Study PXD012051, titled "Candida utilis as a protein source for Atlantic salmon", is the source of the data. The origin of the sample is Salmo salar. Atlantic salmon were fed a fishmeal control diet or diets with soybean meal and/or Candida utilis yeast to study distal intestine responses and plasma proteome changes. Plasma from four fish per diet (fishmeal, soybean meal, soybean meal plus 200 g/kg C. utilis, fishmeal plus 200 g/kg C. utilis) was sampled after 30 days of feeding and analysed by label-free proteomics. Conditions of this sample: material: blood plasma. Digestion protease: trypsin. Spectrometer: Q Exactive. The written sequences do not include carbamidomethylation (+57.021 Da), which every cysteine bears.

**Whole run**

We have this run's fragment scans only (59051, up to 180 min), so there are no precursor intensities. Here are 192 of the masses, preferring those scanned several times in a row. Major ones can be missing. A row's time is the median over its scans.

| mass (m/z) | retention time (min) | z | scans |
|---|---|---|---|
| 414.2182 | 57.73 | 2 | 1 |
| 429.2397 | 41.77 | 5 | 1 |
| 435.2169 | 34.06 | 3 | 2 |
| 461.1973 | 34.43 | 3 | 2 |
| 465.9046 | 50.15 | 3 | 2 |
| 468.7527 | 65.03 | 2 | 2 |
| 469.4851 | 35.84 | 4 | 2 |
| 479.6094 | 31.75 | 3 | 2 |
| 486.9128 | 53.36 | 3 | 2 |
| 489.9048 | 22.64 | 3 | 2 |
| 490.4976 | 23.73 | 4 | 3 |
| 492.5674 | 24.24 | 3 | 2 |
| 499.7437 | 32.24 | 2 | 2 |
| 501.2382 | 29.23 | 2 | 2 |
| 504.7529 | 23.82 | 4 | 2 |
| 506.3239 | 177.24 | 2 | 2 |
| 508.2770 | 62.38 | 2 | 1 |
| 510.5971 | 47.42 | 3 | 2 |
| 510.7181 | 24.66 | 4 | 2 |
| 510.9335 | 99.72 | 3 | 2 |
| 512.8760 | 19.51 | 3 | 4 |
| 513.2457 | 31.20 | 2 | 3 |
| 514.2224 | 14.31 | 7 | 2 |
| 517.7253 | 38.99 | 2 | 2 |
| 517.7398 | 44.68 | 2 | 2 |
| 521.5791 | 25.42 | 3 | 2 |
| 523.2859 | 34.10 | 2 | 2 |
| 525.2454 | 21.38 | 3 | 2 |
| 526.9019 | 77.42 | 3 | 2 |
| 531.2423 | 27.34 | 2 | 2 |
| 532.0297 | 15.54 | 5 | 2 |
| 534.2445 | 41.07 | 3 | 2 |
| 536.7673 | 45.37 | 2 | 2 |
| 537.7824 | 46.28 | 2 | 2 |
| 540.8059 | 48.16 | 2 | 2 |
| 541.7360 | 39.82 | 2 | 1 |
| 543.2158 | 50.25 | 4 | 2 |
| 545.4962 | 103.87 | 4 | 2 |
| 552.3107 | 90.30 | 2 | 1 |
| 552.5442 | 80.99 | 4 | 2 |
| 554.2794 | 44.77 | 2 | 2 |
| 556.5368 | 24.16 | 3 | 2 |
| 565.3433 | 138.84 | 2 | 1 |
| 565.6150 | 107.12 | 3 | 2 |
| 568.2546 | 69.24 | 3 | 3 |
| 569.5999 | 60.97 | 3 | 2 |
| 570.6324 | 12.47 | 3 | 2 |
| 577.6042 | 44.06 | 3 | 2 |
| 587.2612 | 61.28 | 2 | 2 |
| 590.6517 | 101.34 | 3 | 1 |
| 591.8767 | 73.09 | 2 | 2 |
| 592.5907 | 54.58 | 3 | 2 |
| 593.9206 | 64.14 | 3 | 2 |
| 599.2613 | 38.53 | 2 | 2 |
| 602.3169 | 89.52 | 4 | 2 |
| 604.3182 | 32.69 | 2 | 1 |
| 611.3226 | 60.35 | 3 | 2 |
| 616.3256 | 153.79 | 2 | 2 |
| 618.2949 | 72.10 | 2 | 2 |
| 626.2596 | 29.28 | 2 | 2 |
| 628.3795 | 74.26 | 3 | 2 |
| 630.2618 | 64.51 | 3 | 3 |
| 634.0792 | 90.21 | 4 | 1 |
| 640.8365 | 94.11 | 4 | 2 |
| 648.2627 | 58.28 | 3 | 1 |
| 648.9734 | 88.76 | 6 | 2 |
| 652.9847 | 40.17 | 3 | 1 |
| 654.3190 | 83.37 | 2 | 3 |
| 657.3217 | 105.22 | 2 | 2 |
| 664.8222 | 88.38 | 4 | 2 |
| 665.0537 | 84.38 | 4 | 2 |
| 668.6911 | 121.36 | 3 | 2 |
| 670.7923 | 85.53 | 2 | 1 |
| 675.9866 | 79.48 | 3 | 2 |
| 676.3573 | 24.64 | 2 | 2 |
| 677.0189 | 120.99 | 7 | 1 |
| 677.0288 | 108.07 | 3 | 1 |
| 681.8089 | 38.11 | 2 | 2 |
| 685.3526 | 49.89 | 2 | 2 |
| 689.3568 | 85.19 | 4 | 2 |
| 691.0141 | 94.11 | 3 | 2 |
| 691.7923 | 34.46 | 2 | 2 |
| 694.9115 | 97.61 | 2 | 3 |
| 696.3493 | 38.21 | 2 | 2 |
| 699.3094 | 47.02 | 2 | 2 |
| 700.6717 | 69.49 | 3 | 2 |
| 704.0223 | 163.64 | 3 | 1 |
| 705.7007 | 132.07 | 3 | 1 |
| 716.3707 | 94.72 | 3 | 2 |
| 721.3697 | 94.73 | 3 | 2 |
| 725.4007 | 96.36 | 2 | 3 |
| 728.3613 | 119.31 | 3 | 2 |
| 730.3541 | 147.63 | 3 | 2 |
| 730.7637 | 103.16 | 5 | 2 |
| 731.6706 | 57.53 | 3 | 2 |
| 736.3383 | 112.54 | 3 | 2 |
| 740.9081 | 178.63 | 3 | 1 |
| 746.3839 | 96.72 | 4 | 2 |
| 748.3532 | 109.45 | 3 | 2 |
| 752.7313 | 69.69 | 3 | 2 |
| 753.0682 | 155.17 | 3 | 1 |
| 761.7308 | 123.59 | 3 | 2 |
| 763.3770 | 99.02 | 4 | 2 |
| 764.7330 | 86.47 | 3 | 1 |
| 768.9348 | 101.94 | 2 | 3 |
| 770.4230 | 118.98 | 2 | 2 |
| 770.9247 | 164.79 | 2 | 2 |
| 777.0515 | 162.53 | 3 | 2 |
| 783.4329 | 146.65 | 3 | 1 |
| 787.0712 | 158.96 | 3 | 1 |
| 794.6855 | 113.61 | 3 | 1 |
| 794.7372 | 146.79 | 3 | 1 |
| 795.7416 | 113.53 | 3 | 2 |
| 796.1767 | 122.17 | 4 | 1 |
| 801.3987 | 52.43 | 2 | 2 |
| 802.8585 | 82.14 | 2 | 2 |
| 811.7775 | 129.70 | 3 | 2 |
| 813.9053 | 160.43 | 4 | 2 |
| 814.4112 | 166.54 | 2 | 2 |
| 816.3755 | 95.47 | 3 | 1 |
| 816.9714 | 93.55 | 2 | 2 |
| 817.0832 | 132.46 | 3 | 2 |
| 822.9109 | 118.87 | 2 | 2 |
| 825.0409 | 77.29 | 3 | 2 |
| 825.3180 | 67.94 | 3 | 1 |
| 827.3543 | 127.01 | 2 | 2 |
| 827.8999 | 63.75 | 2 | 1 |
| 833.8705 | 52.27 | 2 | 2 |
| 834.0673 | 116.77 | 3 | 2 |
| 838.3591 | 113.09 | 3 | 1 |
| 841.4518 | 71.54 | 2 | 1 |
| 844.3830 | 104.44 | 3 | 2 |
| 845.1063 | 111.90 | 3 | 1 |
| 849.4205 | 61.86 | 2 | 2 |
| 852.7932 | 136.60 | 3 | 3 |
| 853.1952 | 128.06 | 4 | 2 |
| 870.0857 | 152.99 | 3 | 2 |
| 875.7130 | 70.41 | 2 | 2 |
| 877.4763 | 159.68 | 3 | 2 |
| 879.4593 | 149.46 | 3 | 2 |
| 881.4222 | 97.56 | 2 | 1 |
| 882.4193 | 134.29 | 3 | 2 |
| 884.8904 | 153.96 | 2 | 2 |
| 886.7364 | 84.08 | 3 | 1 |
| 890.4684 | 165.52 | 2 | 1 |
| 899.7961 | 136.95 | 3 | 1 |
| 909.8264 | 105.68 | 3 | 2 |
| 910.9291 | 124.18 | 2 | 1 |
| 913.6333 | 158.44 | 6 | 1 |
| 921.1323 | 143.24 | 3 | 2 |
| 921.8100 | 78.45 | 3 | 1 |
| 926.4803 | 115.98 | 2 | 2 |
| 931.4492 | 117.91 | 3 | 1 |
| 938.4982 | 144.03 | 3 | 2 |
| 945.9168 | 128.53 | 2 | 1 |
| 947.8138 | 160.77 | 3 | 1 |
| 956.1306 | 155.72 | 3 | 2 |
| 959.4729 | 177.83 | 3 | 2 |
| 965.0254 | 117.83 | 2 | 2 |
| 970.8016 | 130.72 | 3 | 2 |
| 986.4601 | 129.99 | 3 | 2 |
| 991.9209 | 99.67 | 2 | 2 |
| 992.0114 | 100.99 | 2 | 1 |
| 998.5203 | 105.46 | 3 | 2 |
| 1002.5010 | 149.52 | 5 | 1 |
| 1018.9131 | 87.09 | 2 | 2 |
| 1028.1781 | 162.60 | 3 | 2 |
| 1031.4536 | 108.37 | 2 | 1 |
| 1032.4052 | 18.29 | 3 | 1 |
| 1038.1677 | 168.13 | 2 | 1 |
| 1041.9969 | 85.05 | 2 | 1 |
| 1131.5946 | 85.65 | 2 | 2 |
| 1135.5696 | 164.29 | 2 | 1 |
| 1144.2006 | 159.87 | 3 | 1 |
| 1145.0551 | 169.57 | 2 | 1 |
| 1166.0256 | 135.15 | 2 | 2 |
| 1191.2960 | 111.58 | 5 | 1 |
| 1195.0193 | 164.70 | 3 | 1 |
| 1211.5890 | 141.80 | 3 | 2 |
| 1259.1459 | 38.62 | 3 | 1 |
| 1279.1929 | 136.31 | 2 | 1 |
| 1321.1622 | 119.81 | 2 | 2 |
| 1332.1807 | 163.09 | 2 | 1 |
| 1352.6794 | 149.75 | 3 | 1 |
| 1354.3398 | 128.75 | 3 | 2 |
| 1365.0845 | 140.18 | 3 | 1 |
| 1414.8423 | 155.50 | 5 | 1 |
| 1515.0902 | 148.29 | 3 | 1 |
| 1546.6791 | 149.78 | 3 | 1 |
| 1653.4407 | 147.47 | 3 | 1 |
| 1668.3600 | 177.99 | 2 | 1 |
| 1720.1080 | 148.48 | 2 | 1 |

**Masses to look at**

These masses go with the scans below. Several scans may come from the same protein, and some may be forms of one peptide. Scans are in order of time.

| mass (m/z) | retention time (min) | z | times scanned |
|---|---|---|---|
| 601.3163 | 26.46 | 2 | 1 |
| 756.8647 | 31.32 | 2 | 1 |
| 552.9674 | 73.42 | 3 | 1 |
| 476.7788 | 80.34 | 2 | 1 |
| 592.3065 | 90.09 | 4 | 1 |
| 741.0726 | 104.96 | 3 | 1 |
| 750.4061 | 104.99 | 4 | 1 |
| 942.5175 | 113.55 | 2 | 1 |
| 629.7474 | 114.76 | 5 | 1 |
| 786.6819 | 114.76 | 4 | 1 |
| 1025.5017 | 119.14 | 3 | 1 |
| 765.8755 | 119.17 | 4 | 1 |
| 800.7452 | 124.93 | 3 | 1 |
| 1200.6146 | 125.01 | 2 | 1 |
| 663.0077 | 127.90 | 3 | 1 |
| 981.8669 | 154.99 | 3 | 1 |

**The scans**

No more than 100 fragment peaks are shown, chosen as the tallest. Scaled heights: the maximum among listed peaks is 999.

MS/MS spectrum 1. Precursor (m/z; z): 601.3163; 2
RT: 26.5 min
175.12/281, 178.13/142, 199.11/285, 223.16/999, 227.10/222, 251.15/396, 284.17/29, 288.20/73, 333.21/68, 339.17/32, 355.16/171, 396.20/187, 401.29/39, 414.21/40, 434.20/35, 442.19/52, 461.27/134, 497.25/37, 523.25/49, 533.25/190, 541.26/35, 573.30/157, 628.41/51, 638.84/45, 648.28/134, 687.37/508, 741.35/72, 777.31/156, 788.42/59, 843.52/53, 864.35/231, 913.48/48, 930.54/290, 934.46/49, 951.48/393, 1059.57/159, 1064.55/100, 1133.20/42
Interpreted peaks:
333.21,y3
461.27,y4
687.37,y6
788.42,y7
951.48,y8
251.15,b2
414.21,b3
741.35,b6
396.20,b3-18
497.25,b4-18
223.16,a2
199.11,internal TP
227.10,internal PE
355.16,internal PEQ
442.19,internal PEQS
541.26,internal PEQSV
Matches: {"HIYTPEQSVK": "high"}
Protein: Complement C5 isoform X1 (c5, A0A1S3PRG9)
Probably co-isolated: GDYSEDCTPR, 2+, precursor 600.23. Ions: y1 175.12, y4 533.25, y5 648.28, y6 777.31, y7 864.35

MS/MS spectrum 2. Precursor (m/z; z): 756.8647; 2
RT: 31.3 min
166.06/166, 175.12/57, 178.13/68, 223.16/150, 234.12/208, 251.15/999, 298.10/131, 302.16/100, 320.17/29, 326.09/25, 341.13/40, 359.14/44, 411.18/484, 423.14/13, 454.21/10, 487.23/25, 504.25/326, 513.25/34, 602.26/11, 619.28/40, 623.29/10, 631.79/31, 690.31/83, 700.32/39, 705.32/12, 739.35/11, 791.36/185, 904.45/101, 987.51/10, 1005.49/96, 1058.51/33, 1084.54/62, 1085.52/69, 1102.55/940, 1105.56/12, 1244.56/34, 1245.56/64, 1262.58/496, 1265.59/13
Interpreted peaks:
175.12,y1
504.25,y4
619.28,y5
690.31,y6
791.36,y7
904.45,y8
1005.49,y9
1102.55,y10
1262.58,y11
631.79,y11(2+)
700.32,y12(2+)
251.15,b2
411.18,b3
487.23,y4-17
1084.54,y10-18
1085.52,y10-17
1244.56,y11-18
1245.56,y11-17
223.16,a2
298.10,internal HC
341.13,internal CPT-18
359.14,internal CPT
Matches: {"LHCPTLTADNSQR": "high"}
Protein: Complement C5 isoform X1 (c5, A0A1S3PRG9)

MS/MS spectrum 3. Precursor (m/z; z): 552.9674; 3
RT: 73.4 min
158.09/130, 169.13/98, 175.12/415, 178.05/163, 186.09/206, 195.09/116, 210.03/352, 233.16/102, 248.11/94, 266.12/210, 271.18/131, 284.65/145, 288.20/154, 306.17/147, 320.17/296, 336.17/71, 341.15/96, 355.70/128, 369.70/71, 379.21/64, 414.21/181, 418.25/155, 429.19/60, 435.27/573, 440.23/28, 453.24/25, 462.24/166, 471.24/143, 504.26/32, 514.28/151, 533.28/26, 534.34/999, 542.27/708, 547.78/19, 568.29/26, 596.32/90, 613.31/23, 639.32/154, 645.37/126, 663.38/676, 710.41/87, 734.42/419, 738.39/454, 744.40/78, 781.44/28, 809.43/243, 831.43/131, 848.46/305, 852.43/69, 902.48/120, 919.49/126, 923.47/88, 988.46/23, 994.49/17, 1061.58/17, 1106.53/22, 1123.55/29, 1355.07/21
Interpreted peaks:
175.12,y1
288.20,y2
435.27,y3
534.34,y4
663.38,y5
734.42,y6
848.46,y7
919.49,y8
414.21,b3
471.24,b4
542.27,b5
639.32,b6
320.17,b6(2+)
738.39,b7
369.70,b7(2+)
809.43,b8
923.47,b9
462.24,b9(2+)
1123.55,b11
158.09,y1-17
271.18,y2-17
418.25,y3-17
645.37,y5-18
831.43,y7-17
902.48,y8-17
1106.53,b11-17
514.28,a5
781.44,a8
186.09,internal AN
195.09,internal HG
266.12,internal HGA
379.21,internal IHGA
Matches: {"YIHGAPVANAEVFLR": "high"}
Protein: Complement C5 isoform X1 (c5, A0A1S3PRG9)

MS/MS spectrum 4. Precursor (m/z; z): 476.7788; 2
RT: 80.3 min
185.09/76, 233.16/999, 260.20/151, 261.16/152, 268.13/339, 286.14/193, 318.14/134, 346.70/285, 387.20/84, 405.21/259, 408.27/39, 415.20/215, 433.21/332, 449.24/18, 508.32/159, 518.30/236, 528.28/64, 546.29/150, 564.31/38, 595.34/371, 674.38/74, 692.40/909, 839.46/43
Interpreted peaks:
260.20,y2
508.32,y4
595.34,y5
692.40,y6
346.70,y6(2+)
839.46,y7
261.16,b2
546.29,b5
674.38,y6-18
528.28,b5-18
233.16,a2
518.30,a5
185.09,internal PS
268.13,internal PST-18
286.14,internal PST
433.21,internal FPST
449.24,internal STFL
Matches: {"IFPSTFLK": "high"}
Protein: Complement C5 isoform X1 (c5, A0A1S3PRG9)

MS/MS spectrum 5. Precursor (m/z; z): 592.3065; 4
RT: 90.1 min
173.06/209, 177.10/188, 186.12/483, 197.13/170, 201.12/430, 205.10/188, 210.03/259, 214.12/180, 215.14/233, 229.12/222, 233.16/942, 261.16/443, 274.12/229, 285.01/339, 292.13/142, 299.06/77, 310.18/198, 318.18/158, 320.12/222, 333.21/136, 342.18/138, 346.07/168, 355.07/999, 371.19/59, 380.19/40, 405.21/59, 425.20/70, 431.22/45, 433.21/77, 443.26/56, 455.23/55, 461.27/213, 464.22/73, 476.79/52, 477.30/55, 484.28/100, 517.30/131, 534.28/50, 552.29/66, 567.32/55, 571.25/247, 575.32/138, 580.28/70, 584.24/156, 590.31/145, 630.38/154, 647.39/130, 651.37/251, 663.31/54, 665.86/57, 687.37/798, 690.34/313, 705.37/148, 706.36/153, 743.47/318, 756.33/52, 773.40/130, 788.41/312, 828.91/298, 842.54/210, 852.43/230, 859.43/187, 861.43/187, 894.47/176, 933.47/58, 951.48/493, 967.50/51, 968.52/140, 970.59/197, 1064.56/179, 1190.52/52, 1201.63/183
Against scan 1, the neutral mass is about 1164.58 Da heavier. Recurring here: scan 1's y3, y4, y6, y7 and y8.
Interpreted peaks:
333.21,y3
461.27,y4
590.31,y5
687.37,y6
788.41,y7
951.48,y8
1064.56,y9
1201.63,y10
773.40,y13(2+)
967.50,y16(2+)
173.06,b2
320.12,b3
433.21,b4
580.28,b5
443.26,y4-18
933.47,y8-18
828.91,y14-17(2+)
292.13,a3
405.21,a4
318.18,internal GFL
Matches: {"N[+0.9840]GFLFIQTDKHIYTPEQSVK": "fairly high"}
Protein: Complement C5 isoform X1 (c5, A0A1S3PRG9)

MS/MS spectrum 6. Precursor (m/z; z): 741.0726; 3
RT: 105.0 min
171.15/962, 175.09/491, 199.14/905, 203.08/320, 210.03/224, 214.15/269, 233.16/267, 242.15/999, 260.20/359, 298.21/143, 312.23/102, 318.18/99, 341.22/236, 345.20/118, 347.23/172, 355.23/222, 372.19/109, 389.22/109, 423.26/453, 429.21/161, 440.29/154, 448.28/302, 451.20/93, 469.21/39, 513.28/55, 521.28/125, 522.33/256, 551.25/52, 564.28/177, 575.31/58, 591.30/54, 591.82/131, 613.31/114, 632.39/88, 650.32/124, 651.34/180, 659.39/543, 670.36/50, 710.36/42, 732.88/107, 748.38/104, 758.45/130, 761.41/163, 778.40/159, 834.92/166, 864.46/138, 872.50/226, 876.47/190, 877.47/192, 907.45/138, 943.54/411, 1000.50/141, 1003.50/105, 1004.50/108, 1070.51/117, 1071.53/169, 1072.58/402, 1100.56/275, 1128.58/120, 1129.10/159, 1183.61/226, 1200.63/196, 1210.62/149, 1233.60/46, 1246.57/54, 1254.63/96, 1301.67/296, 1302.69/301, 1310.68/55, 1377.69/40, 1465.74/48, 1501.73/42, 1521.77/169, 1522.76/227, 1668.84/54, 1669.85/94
Interpreted peaks:
260.20,y2
423.26,y3
522.33,y4
659.39,y5
758.45,y6
872.50,y7
943.54,y8
1072.58,y9
1200.63,y10
1301.67,y11
651.34,y11(2+)
732.88,y12(2+)
1521.77,y13
1668.84,y14
834.92,y14(2+)
199.14,b2
312.23,b3
440.29,b4
1183.61,y10-17
591.82,y10-18(2+)
171.15,a2
214.15,internal IQ-28
242.15,internal IQ
318.18,internal LFG
341.22,internal VIQ
355.23,internal IQL
389.22,internal QLF
469.21,internal FGYT
513.28,internal HVYL
1302.69,y11 M+1
1669.85,y14 M+1
Matches: {"VVIQLFGYTQEANVHVYLK": "high"}
Protein: Complement C5 isoform X1 (c5, A0A1S3PRG9)

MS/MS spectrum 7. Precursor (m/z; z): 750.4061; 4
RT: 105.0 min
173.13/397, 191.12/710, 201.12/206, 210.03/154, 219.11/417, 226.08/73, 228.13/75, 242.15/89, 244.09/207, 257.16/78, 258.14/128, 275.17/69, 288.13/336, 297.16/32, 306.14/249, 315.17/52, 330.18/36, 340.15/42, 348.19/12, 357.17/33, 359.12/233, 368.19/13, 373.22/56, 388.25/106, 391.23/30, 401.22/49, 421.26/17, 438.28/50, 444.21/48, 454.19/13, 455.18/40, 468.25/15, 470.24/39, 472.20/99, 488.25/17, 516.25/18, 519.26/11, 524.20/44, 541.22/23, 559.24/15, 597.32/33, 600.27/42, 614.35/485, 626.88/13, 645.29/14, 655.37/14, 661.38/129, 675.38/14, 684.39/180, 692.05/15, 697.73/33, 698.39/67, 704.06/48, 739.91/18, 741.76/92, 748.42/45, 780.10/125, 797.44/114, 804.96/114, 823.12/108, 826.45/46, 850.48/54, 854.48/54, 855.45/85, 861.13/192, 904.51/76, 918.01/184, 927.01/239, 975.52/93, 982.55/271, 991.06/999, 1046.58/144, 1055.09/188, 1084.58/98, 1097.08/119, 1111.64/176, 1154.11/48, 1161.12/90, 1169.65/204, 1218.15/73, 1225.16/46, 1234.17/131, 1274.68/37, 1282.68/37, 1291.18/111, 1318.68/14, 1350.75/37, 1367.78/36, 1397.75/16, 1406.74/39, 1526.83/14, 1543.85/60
Interpreted peaks:
275.17,y2
388.25,y3
614.35,y5
1543.85,y13
850.48,y14(2+)
991.06,y17(2+)
1055.09,y18(2+)
1111.64,y19(2+)
219.11,b2
306.14,b3
257.16,y2-18
258.14,y2-17
597.32,y5-17
1526.83,y13-17
982.55,y17-17(2+)
1046.58,y18-17(2+)
1225.16,y21-17(2+)
288.13,b3-18
401.22,b4-18
516.25,b5-17
645.29,b6-17
975.52,b18-17(2+)
191.12,a2
173.13,internal SL-28
201.12,internal SL
226.08,internal NE-18
228.13,internal LN
242.15,internal LQ
244.09,internal NE
297.16,internal QPA
315.17,internal SLN
330.18,internal FSL-18
348.19,internal FSL
357.17,internal LNE
359.12,internal NED
438.28,internal PALR
444.21,internal SLNE
468.25,internal PELQ
472.20,internal LNED
Matches: {"AFSLNEDLQPALRPVTLTFRDPELQK": "fairly high"}
Protein: Complement C5 isoform X1 (c5, A0A1S3PRG9)

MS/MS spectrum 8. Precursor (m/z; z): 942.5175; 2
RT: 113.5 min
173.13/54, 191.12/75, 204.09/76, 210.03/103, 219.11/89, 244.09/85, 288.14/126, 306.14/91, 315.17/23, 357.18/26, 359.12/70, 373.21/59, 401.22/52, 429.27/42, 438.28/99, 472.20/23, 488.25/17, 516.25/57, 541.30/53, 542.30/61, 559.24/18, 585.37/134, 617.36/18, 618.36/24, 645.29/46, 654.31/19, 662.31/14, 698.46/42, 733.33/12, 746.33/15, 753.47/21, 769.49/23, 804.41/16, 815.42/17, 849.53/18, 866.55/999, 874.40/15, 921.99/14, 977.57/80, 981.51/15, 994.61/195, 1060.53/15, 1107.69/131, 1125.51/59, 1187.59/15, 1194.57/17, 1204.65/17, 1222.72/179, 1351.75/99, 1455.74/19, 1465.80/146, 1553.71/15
Against scan 7, this peptide measures about 1114.57 Da lighter. Shared peaks include scan 7's b2 and b3. Shifted by that mass: scan 7's y13 to 429.27 (y4 here).
Interpreted peaks:
429.27,y4
585.37,y5
698.46,y6
769.49,y7
866.55,y8
994.61,y9
1107.69,y10
1222.72,y11
1351.75,y12
1465.80,y13
219.11,b2
306.14,b3
662.31,b6
1455.74,b13
849.53,y8-17
977.57,y9-17
288.14,b3-18
401.22,b4-18
516.25,b5-17
645.29,b6-17
191.12,a2
244.09,internal NE
315.17,internal SLN
357.18,internal LNE
359.12,internal NED
438.28,internal PALR
472.20,internal LNED
Matches: {"AFSLNEDLQPALRPVTL": "high"}
Protein: Complement C5 isoform X1 (c5, A0A1S3PRG9)

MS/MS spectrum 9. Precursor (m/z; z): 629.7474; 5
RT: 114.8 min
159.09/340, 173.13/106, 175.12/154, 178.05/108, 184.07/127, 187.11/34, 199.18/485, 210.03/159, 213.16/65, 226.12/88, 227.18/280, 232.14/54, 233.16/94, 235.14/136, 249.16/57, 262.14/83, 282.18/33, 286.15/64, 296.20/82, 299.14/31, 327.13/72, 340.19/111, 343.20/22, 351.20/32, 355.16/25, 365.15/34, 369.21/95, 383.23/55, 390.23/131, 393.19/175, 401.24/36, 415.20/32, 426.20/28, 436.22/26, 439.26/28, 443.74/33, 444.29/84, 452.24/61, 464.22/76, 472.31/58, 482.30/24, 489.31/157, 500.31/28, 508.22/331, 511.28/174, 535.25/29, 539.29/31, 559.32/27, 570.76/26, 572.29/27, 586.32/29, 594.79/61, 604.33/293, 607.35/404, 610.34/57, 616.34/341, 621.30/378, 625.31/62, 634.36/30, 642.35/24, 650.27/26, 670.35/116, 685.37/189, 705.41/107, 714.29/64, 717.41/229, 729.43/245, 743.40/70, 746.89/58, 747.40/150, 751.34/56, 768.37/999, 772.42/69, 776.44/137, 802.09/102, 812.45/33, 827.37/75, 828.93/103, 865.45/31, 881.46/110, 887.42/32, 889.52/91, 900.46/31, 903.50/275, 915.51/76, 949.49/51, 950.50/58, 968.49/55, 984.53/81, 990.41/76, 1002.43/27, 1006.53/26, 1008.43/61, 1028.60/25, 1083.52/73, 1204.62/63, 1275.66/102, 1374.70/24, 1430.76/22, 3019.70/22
Interpreted peaks:
262.14,y2
390.23,y3
604.33,y5
717.41,y6
903.50,y7
452.24,y7(2+)
1204.62,y10
1275.66,y11
227.18,b2
489.31,b4
187.11,y3-17(2+)
586.32,y5-18
443.74,y7-17(2+)
984.53,y8-18
634.36,b5-18
199.18,a2
340.19,internal PEL
343.20,internal DVK
415.20,internal WID
426.20,internal VYY
439.26,internal PELV
159.09,immonium W
Matches: {"LLVYYILHGEKTPELVADSVWIDVKDK with an M+1 precursor": "fairly high"}
Protein: Complement C5 isoform X1 (c5, A0A1S3PRG9)

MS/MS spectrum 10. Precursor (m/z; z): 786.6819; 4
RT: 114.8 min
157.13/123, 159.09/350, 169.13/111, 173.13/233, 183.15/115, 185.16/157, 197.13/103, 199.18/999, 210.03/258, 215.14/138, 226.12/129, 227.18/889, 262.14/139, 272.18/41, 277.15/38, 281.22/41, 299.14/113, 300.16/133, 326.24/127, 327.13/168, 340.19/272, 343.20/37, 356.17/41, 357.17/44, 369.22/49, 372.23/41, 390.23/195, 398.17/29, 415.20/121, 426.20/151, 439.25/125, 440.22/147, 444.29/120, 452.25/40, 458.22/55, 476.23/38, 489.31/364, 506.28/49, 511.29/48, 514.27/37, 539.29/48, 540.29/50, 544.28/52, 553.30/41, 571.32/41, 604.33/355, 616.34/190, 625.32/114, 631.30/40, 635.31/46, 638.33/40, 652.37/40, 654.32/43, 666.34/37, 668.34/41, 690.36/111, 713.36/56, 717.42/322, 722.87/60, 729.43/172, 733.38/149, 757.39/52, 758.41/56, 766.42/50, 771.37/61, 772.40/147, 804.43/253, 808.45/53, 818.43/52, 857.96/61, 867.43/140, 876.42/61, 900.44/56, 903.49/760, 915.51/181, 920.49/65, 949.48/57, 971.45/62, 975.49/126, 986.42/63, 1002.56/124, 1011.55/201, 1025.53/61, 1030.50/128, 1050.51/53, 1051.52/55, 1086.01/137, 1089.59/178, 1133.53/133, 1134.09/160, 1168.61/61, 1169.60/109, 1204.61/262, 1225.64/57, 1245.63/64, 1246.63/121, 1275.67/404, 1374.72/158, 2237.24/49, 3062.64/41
Interpreted peaks:
262.14,y2
390.23,y3
604.33,y5
717.42,y6
903.49,y7
452.25,y7(2+)
1002.56,y8
1089.59,y9
1204.61,y10
1275.67,y11
638.33,y11(2+)
1374.72,y12
758.41,y26(4+)
227.18,b2
326.24,b3
489.31,b4
652.37,b5
372.23,y3-18
199.18,a2
277.15,internal YI
299.14,internal YY-28
327.13,internal YY
340.19,internal PEL
343.20,internal DVK
415.20,internal WID
426.20,internal VYY
439.25,internal PELV
440.22,internal YYI
458.22,internal DVKD
514.27,internal VWID
539.29,internal LVYY
553.30,internal YYIL
625.32,internal PELVAD
159.09,immonium W
Matches: {"LLVYYILHGEKTPELVADSVWIDVKDK": "high"}
Protein: Complement C5 isoform X1 (c5, A0A1S3PRG9)

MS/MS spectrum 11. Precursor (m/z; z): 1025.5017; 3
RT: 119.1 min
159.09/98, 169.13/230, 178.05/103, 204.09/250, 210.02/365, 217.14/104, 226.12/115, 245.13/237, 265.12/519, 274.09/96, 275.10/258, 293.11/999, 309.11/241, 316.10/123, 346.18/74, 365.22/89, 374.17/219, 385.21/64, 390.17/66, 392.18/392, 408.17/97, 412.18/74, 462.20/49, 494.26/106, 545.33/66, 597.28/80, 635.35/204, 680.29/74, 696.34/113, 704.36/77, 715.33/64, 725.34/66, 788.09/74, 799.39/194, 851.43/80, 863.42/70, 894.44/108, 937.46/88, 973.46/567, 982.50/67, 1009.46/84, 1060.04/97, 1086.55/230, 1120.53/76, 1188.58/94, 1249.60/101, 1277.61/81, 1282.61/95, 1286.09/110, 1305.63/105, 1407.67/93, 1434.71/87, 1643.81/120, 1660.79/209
Interpreted peaks:
365.22,y3
494.26,y4
799.39,y7
973.46,y9
1086.55,y10
1249.60,y11
1434.71,y13
1660.79,y15
293.11,b2
392.18,b3
275.10,b2-18
374.17,b3-18
1282.61,b23-17(2+)
265.12,a2
226.12,internal QP
385.21,internal PSLS
412.18,internal PEAN
635.35,internal PSLSIH
Matches: {"EYVLPSLSIHM[+15.9949]QPEANYISSGTFEAFK": "fairly high"}
Protein: Complement C5 isoform X1 (c5, A0A1S3PRG9)

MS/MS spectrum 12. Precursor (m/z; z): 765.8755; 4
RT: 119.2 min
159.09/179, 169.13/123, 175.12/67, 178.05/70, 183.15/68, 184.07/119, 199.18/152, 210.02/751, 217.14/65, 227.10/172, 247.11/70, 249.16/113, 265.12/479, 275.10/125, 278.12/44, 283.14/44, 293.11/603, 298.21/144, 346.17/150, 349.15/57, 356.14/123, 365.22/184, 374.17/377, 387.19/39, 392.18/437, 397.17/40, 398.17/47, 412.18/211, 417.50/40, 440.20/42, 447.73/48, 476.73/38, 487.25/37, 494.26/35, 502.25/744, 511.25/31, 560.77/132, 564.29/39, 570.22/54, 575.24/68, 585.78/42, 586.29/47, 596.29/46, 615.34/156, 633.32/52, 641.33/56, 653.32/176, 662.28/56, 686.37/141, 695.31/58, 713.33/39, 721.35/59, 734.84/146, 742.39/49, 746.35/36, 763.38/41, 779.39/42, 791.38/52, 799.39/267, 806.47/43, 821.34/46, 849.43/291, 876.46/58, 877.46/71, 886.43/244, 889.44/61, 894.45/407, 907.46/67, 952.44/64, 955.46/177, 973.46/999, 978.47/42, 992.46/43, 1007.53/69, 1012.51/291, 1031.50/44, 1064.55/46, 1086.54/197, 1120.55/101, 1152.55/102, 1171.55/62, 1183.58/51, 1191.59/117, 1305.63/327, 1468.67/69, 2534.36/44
Interpreted peaks:
365.22,y3
494.26,y4
641.33,y5
799.39,y7
886.43,y8
973.46,y9
1086.54,y10
293.11,b2
392.18,b3
955.46,y9-18
275.10,b2-18
374.17,b3-18
487.25,b4-18
978.47,b17-17(2+)
265.12,a2
349.15,internal ANY
397.17,internal HMQ
412.18,internal PEAN
575.24,internal PEANY
Matches: {"EYVLPSLSIHMQPEANYISSGTFEAFK with an M+2 precursor": "low", "EYVLPSLSIHMQPEAN[+0.9840]YISSGTFEAFK with an M+1 precursor": "low", "EYVLPSLSIHMQ[+0.9840]PEANYISSGTFEAFK with an M+1 precursor": "very low"}
The 1 Da shift has two readings: isotope or deamidation.
Protein: Complement C5 isoform X1 (c5, A0A1S3PRG9)

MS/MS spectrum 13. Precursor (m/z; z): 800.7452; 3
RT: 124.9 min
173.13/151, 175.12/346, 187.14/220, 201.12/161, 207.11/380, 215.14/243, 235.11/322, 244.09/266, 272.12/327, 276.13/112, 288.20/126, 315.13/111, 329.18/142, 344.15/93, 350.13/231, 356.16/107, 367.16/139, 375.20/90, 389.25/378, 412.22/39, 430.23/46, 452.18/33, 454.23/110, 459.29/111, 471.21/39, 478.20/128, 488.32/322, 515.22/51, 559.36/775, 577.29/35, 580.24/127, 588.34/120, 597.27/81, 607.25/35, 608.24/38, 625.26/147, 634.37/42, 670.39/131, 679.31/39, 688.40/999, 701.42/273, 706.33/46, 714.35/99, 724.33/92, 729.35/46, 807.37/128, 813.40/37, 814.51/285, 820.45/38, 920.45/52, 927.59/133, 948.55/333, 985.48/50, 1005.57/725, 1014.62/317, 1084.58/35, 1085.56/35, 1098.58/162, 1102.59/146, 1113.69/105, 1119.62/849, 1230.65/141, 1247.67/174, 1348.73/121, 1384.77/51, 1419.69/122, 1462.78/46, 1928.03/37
Interpreted peaks:
175.12,y1
288.20,y2
389.25,y3
488.32,y4
559.36,y5
688.40,y6
948.55,y8
1005.57,y9
1119.62,y10
1247.67,y11
1348.73,y12
1462.78,y13
235.11,b2
350.13,b3
478.20,b4
625.26,b5
724.33,b6
670.39,y6-18
1102.59,y10-17
1230.65,y11-17
607.25,b5-18
608.24,b5-17
706.33,b6-18
807.37,b7-18
920.45,b8-18
207.11,a2
597.27,a5
173.13,internal VT-28
187.14,internal TL-28
201.12,internal VT
215.14,internal TL
244.09,internal DQ
276.13,internal QF
315.13,internal ADQ
329.18,internal TLN
375.20,internal QFV
430.23,internal TLNT
Matches: {"YADQFVTLNTQNGFLEAVTLR": "high"}
Protein: Complement C5 isoform X1 (c5, A0A1S3PRG9)

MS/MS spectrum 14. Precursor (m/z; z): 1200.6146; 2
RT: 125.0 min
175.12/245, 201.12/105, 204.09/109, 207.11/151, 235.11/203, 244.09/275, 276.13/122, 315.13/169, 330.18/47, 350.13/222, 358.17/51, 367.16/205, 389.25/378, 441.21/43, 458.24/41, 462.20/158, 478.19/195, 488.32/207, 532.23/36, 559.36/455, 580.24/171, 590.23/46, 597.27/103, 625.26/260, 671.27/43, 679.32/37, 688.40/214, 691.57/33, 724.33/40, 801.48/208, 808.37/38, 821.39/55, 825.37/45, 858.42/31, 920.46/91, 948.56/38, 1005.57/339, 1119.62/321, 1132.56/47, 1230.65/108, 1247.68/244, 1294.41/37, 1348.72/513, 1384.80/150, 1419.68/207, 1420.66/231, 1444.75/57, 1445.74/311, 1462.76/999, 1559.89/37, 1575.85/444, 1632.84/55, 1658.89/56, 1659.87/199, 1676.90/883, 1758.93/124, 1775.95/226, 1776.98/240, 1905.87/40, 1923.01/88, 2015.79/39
The same neutral mass as scan 13, in a different charge state and at about the same time. The peaks in common include that scan's y5, y6, y8, y9, y10, y11, y12 and y13.
Interpreted peaks:
175.12,y1
389.25,y3
488.32,y4
559.36,y5
688.40,y6
801.48,y7
948.56,y8
1005.57,y9
1119.62,y10
1247.68,y11
1348.72,y12
1462.76,y13
1575.85,y14
1676.90,y15
1775.95,y16
1923.01,y17
235.11,b2
350.13,b3
478.19,b4
625.26,b5
724.33,b6
825.37,b7
1230.65,y11-17
1444.75,y13-18
1445.74,y13-17
1658.89,y15-18
1659.87,y15-17
1758.93,y16-17
920.46,b8-18
207.11,a2
597.27,a5
201.12,internal VT
244.09,internal DQ
276.13,internal QF
315.13,internal ADQ
462.20,internal ADQF
Matches: {"YADQFVTLNTQNGFLEAVTLR": "high"}
Protein: Complement C5 isoform X1 (c5, A0A1S3PRG9)

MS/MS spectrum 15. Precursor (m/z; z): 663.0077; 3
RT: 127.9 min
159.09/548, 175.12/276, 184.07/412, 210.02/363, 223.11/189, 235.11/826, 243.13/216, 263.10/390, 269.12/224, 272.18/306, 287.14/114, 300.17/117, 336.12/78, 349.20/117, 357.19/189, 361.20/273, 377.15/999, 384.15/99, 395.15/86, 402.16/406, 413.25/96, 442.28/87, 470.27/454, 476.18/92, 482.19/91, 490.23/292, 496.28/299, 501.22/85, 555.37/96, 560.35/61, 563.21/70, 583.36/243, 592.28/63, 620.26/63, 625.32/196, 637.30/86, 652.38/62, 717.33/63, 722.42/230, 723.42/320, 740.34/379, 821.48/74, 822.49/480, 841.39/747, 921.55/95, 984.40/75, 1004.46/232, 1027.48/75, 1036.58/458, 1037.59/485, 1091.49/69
Interpreted peaks:
349.20,y3
496.28,y4
625.32,y5
740.34,y6
841.39,y7
1004.46,y8
1091.49,y9
470.27,b4
583.36,b5
442.28,a4
555.37,a5
357.19,internal GIW
159.09,immonium W
Matches: {"LGIWIIEASYTDEFTTK": "high"}
Protein: Complement C5 isoform X1 (c5, A0A1S3PRG9)

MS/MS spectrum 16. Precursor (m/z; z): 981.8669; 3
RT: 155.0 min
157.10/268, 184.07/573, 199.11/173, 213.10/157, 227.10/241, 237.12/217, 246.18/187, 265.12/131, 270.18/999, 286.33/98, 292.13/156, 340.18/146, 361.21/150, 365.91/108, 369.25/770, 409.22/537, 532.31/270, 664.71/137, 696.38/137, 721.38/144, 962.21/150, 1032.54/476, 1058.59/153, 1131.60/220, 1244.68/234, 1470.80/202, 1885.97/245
Interpreted peaks:
246.18,y2
361.21,y3
1032.54,y9
1131.60,y10
1470.80,y13
1885.97,y17
157.10,b1
270.18,b2
369.25,b3
532.31,b4
1058.59,b8
1244.68,b10
199.11,internal TP
227.10,internal PE
340.18,internal PEL
Matches: {"[+43.0058]-LLVYYILHGEKTPELVADSVWIDVK": "low"}
Protein: Complement C5 isoform X1 (c5, A0A1S3PRG9), if the peptide is right

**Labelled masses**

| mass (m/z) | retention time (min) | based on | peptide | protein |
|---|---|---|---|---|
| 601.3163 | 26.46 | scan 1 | HIYTPEQSVK | Complement C5 isoform X1 (A0A1S3PRG9) |
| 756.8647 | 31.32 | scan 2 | LHCPTLTADNSQR | Complement C5 isoform X1 (A0A1S3PRG9) |
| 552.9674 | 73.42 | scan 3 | YIHGAPVANAEVFLR | Complement C5 isoform X1 (A0A1S3PRG9) |
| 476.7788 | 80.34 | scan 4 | IFPSTFLK | Complement C5 isoform X1 (A0A1S3PRG9) |
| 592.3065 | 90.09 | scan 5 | N[+0.9840]GFLFIQTDKHIYTPEQSVK | Complement C5 isoform X1 (A0A1S3PRG9) |
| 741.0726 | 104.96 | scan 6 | VVIQLFGYTQEANVHVYLK | Complement C5 isoform X1 (A0A1S3PRG9) |
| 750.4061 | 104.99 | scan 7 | AFSLNEDLQPALRPVTLTFRDPELQK | Complement C5 isoform X1 (A0A1S3PRG9) |
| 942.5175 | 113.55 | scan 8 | AFSLNEDLQPALRPVTL | Complement C5 isoform X1 (A0A1S3PRG9) |
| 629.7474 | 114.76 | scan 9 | LLVYYILHGEKTPELVADSVWIDVKDK with an M+1 precursor | Complement C5 isoform X1 (A0A1S3PRG9) |
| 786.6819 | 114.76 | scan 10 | LLVYYILHGEKTPELVADSVWIDVKDK | Complement C5 isoform X1 (A0A1S3PRG9) |
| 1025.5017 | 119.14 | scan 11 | EYVLPSLSIHM[+15.9949]QPEANYISSGTFEAFK | Complement C5 isoform X1 (A0A1S3PRG9) |
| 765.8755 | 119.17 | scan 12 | EYVLPSLSIHMQPEANYISSGTFEAFK with an M+2 precursor (uncertain) | Complement C5 isoform X1 (A0A1S3PRG9) |
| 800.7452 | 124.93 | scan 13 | YADQFVTLNTQNGFLEAVTLR | Complement C5 isoform X1 (A0A1S3PRG9) |
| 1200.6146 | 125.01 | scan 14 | YADQFVTLNTQNGFLEAVTLR | Complement C5 isoform X1 (A0A1S3PRG9) |
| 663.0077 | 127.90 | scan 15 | LGIWIIEASYTDEFTTK | Complement C5 isoform X1 (A0A1S3PRG9) |
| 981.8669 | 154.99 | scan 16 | [+43.0058]-LLVYYILHGEKTPELVADSVWIDVK (only a guess) | Complement C5 isoform X1 (A0A1S3PRG9), if the peptide is right |

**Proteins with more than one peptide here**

- Scans 1, 2, 3, 4, 5, 6, 7, 8, 9, 10, 11, 12, 13, 14 and 15: 12 peptides of Complement C5 isoform X1 (c5, A0A1S3PRG9). These scans cover residues 39-57, 67-95, 122-141, 144-169, 196-212, 221-247, 254-268, 403-415 and 544-570 of its 1692 residues. Scan 16 may belong here too.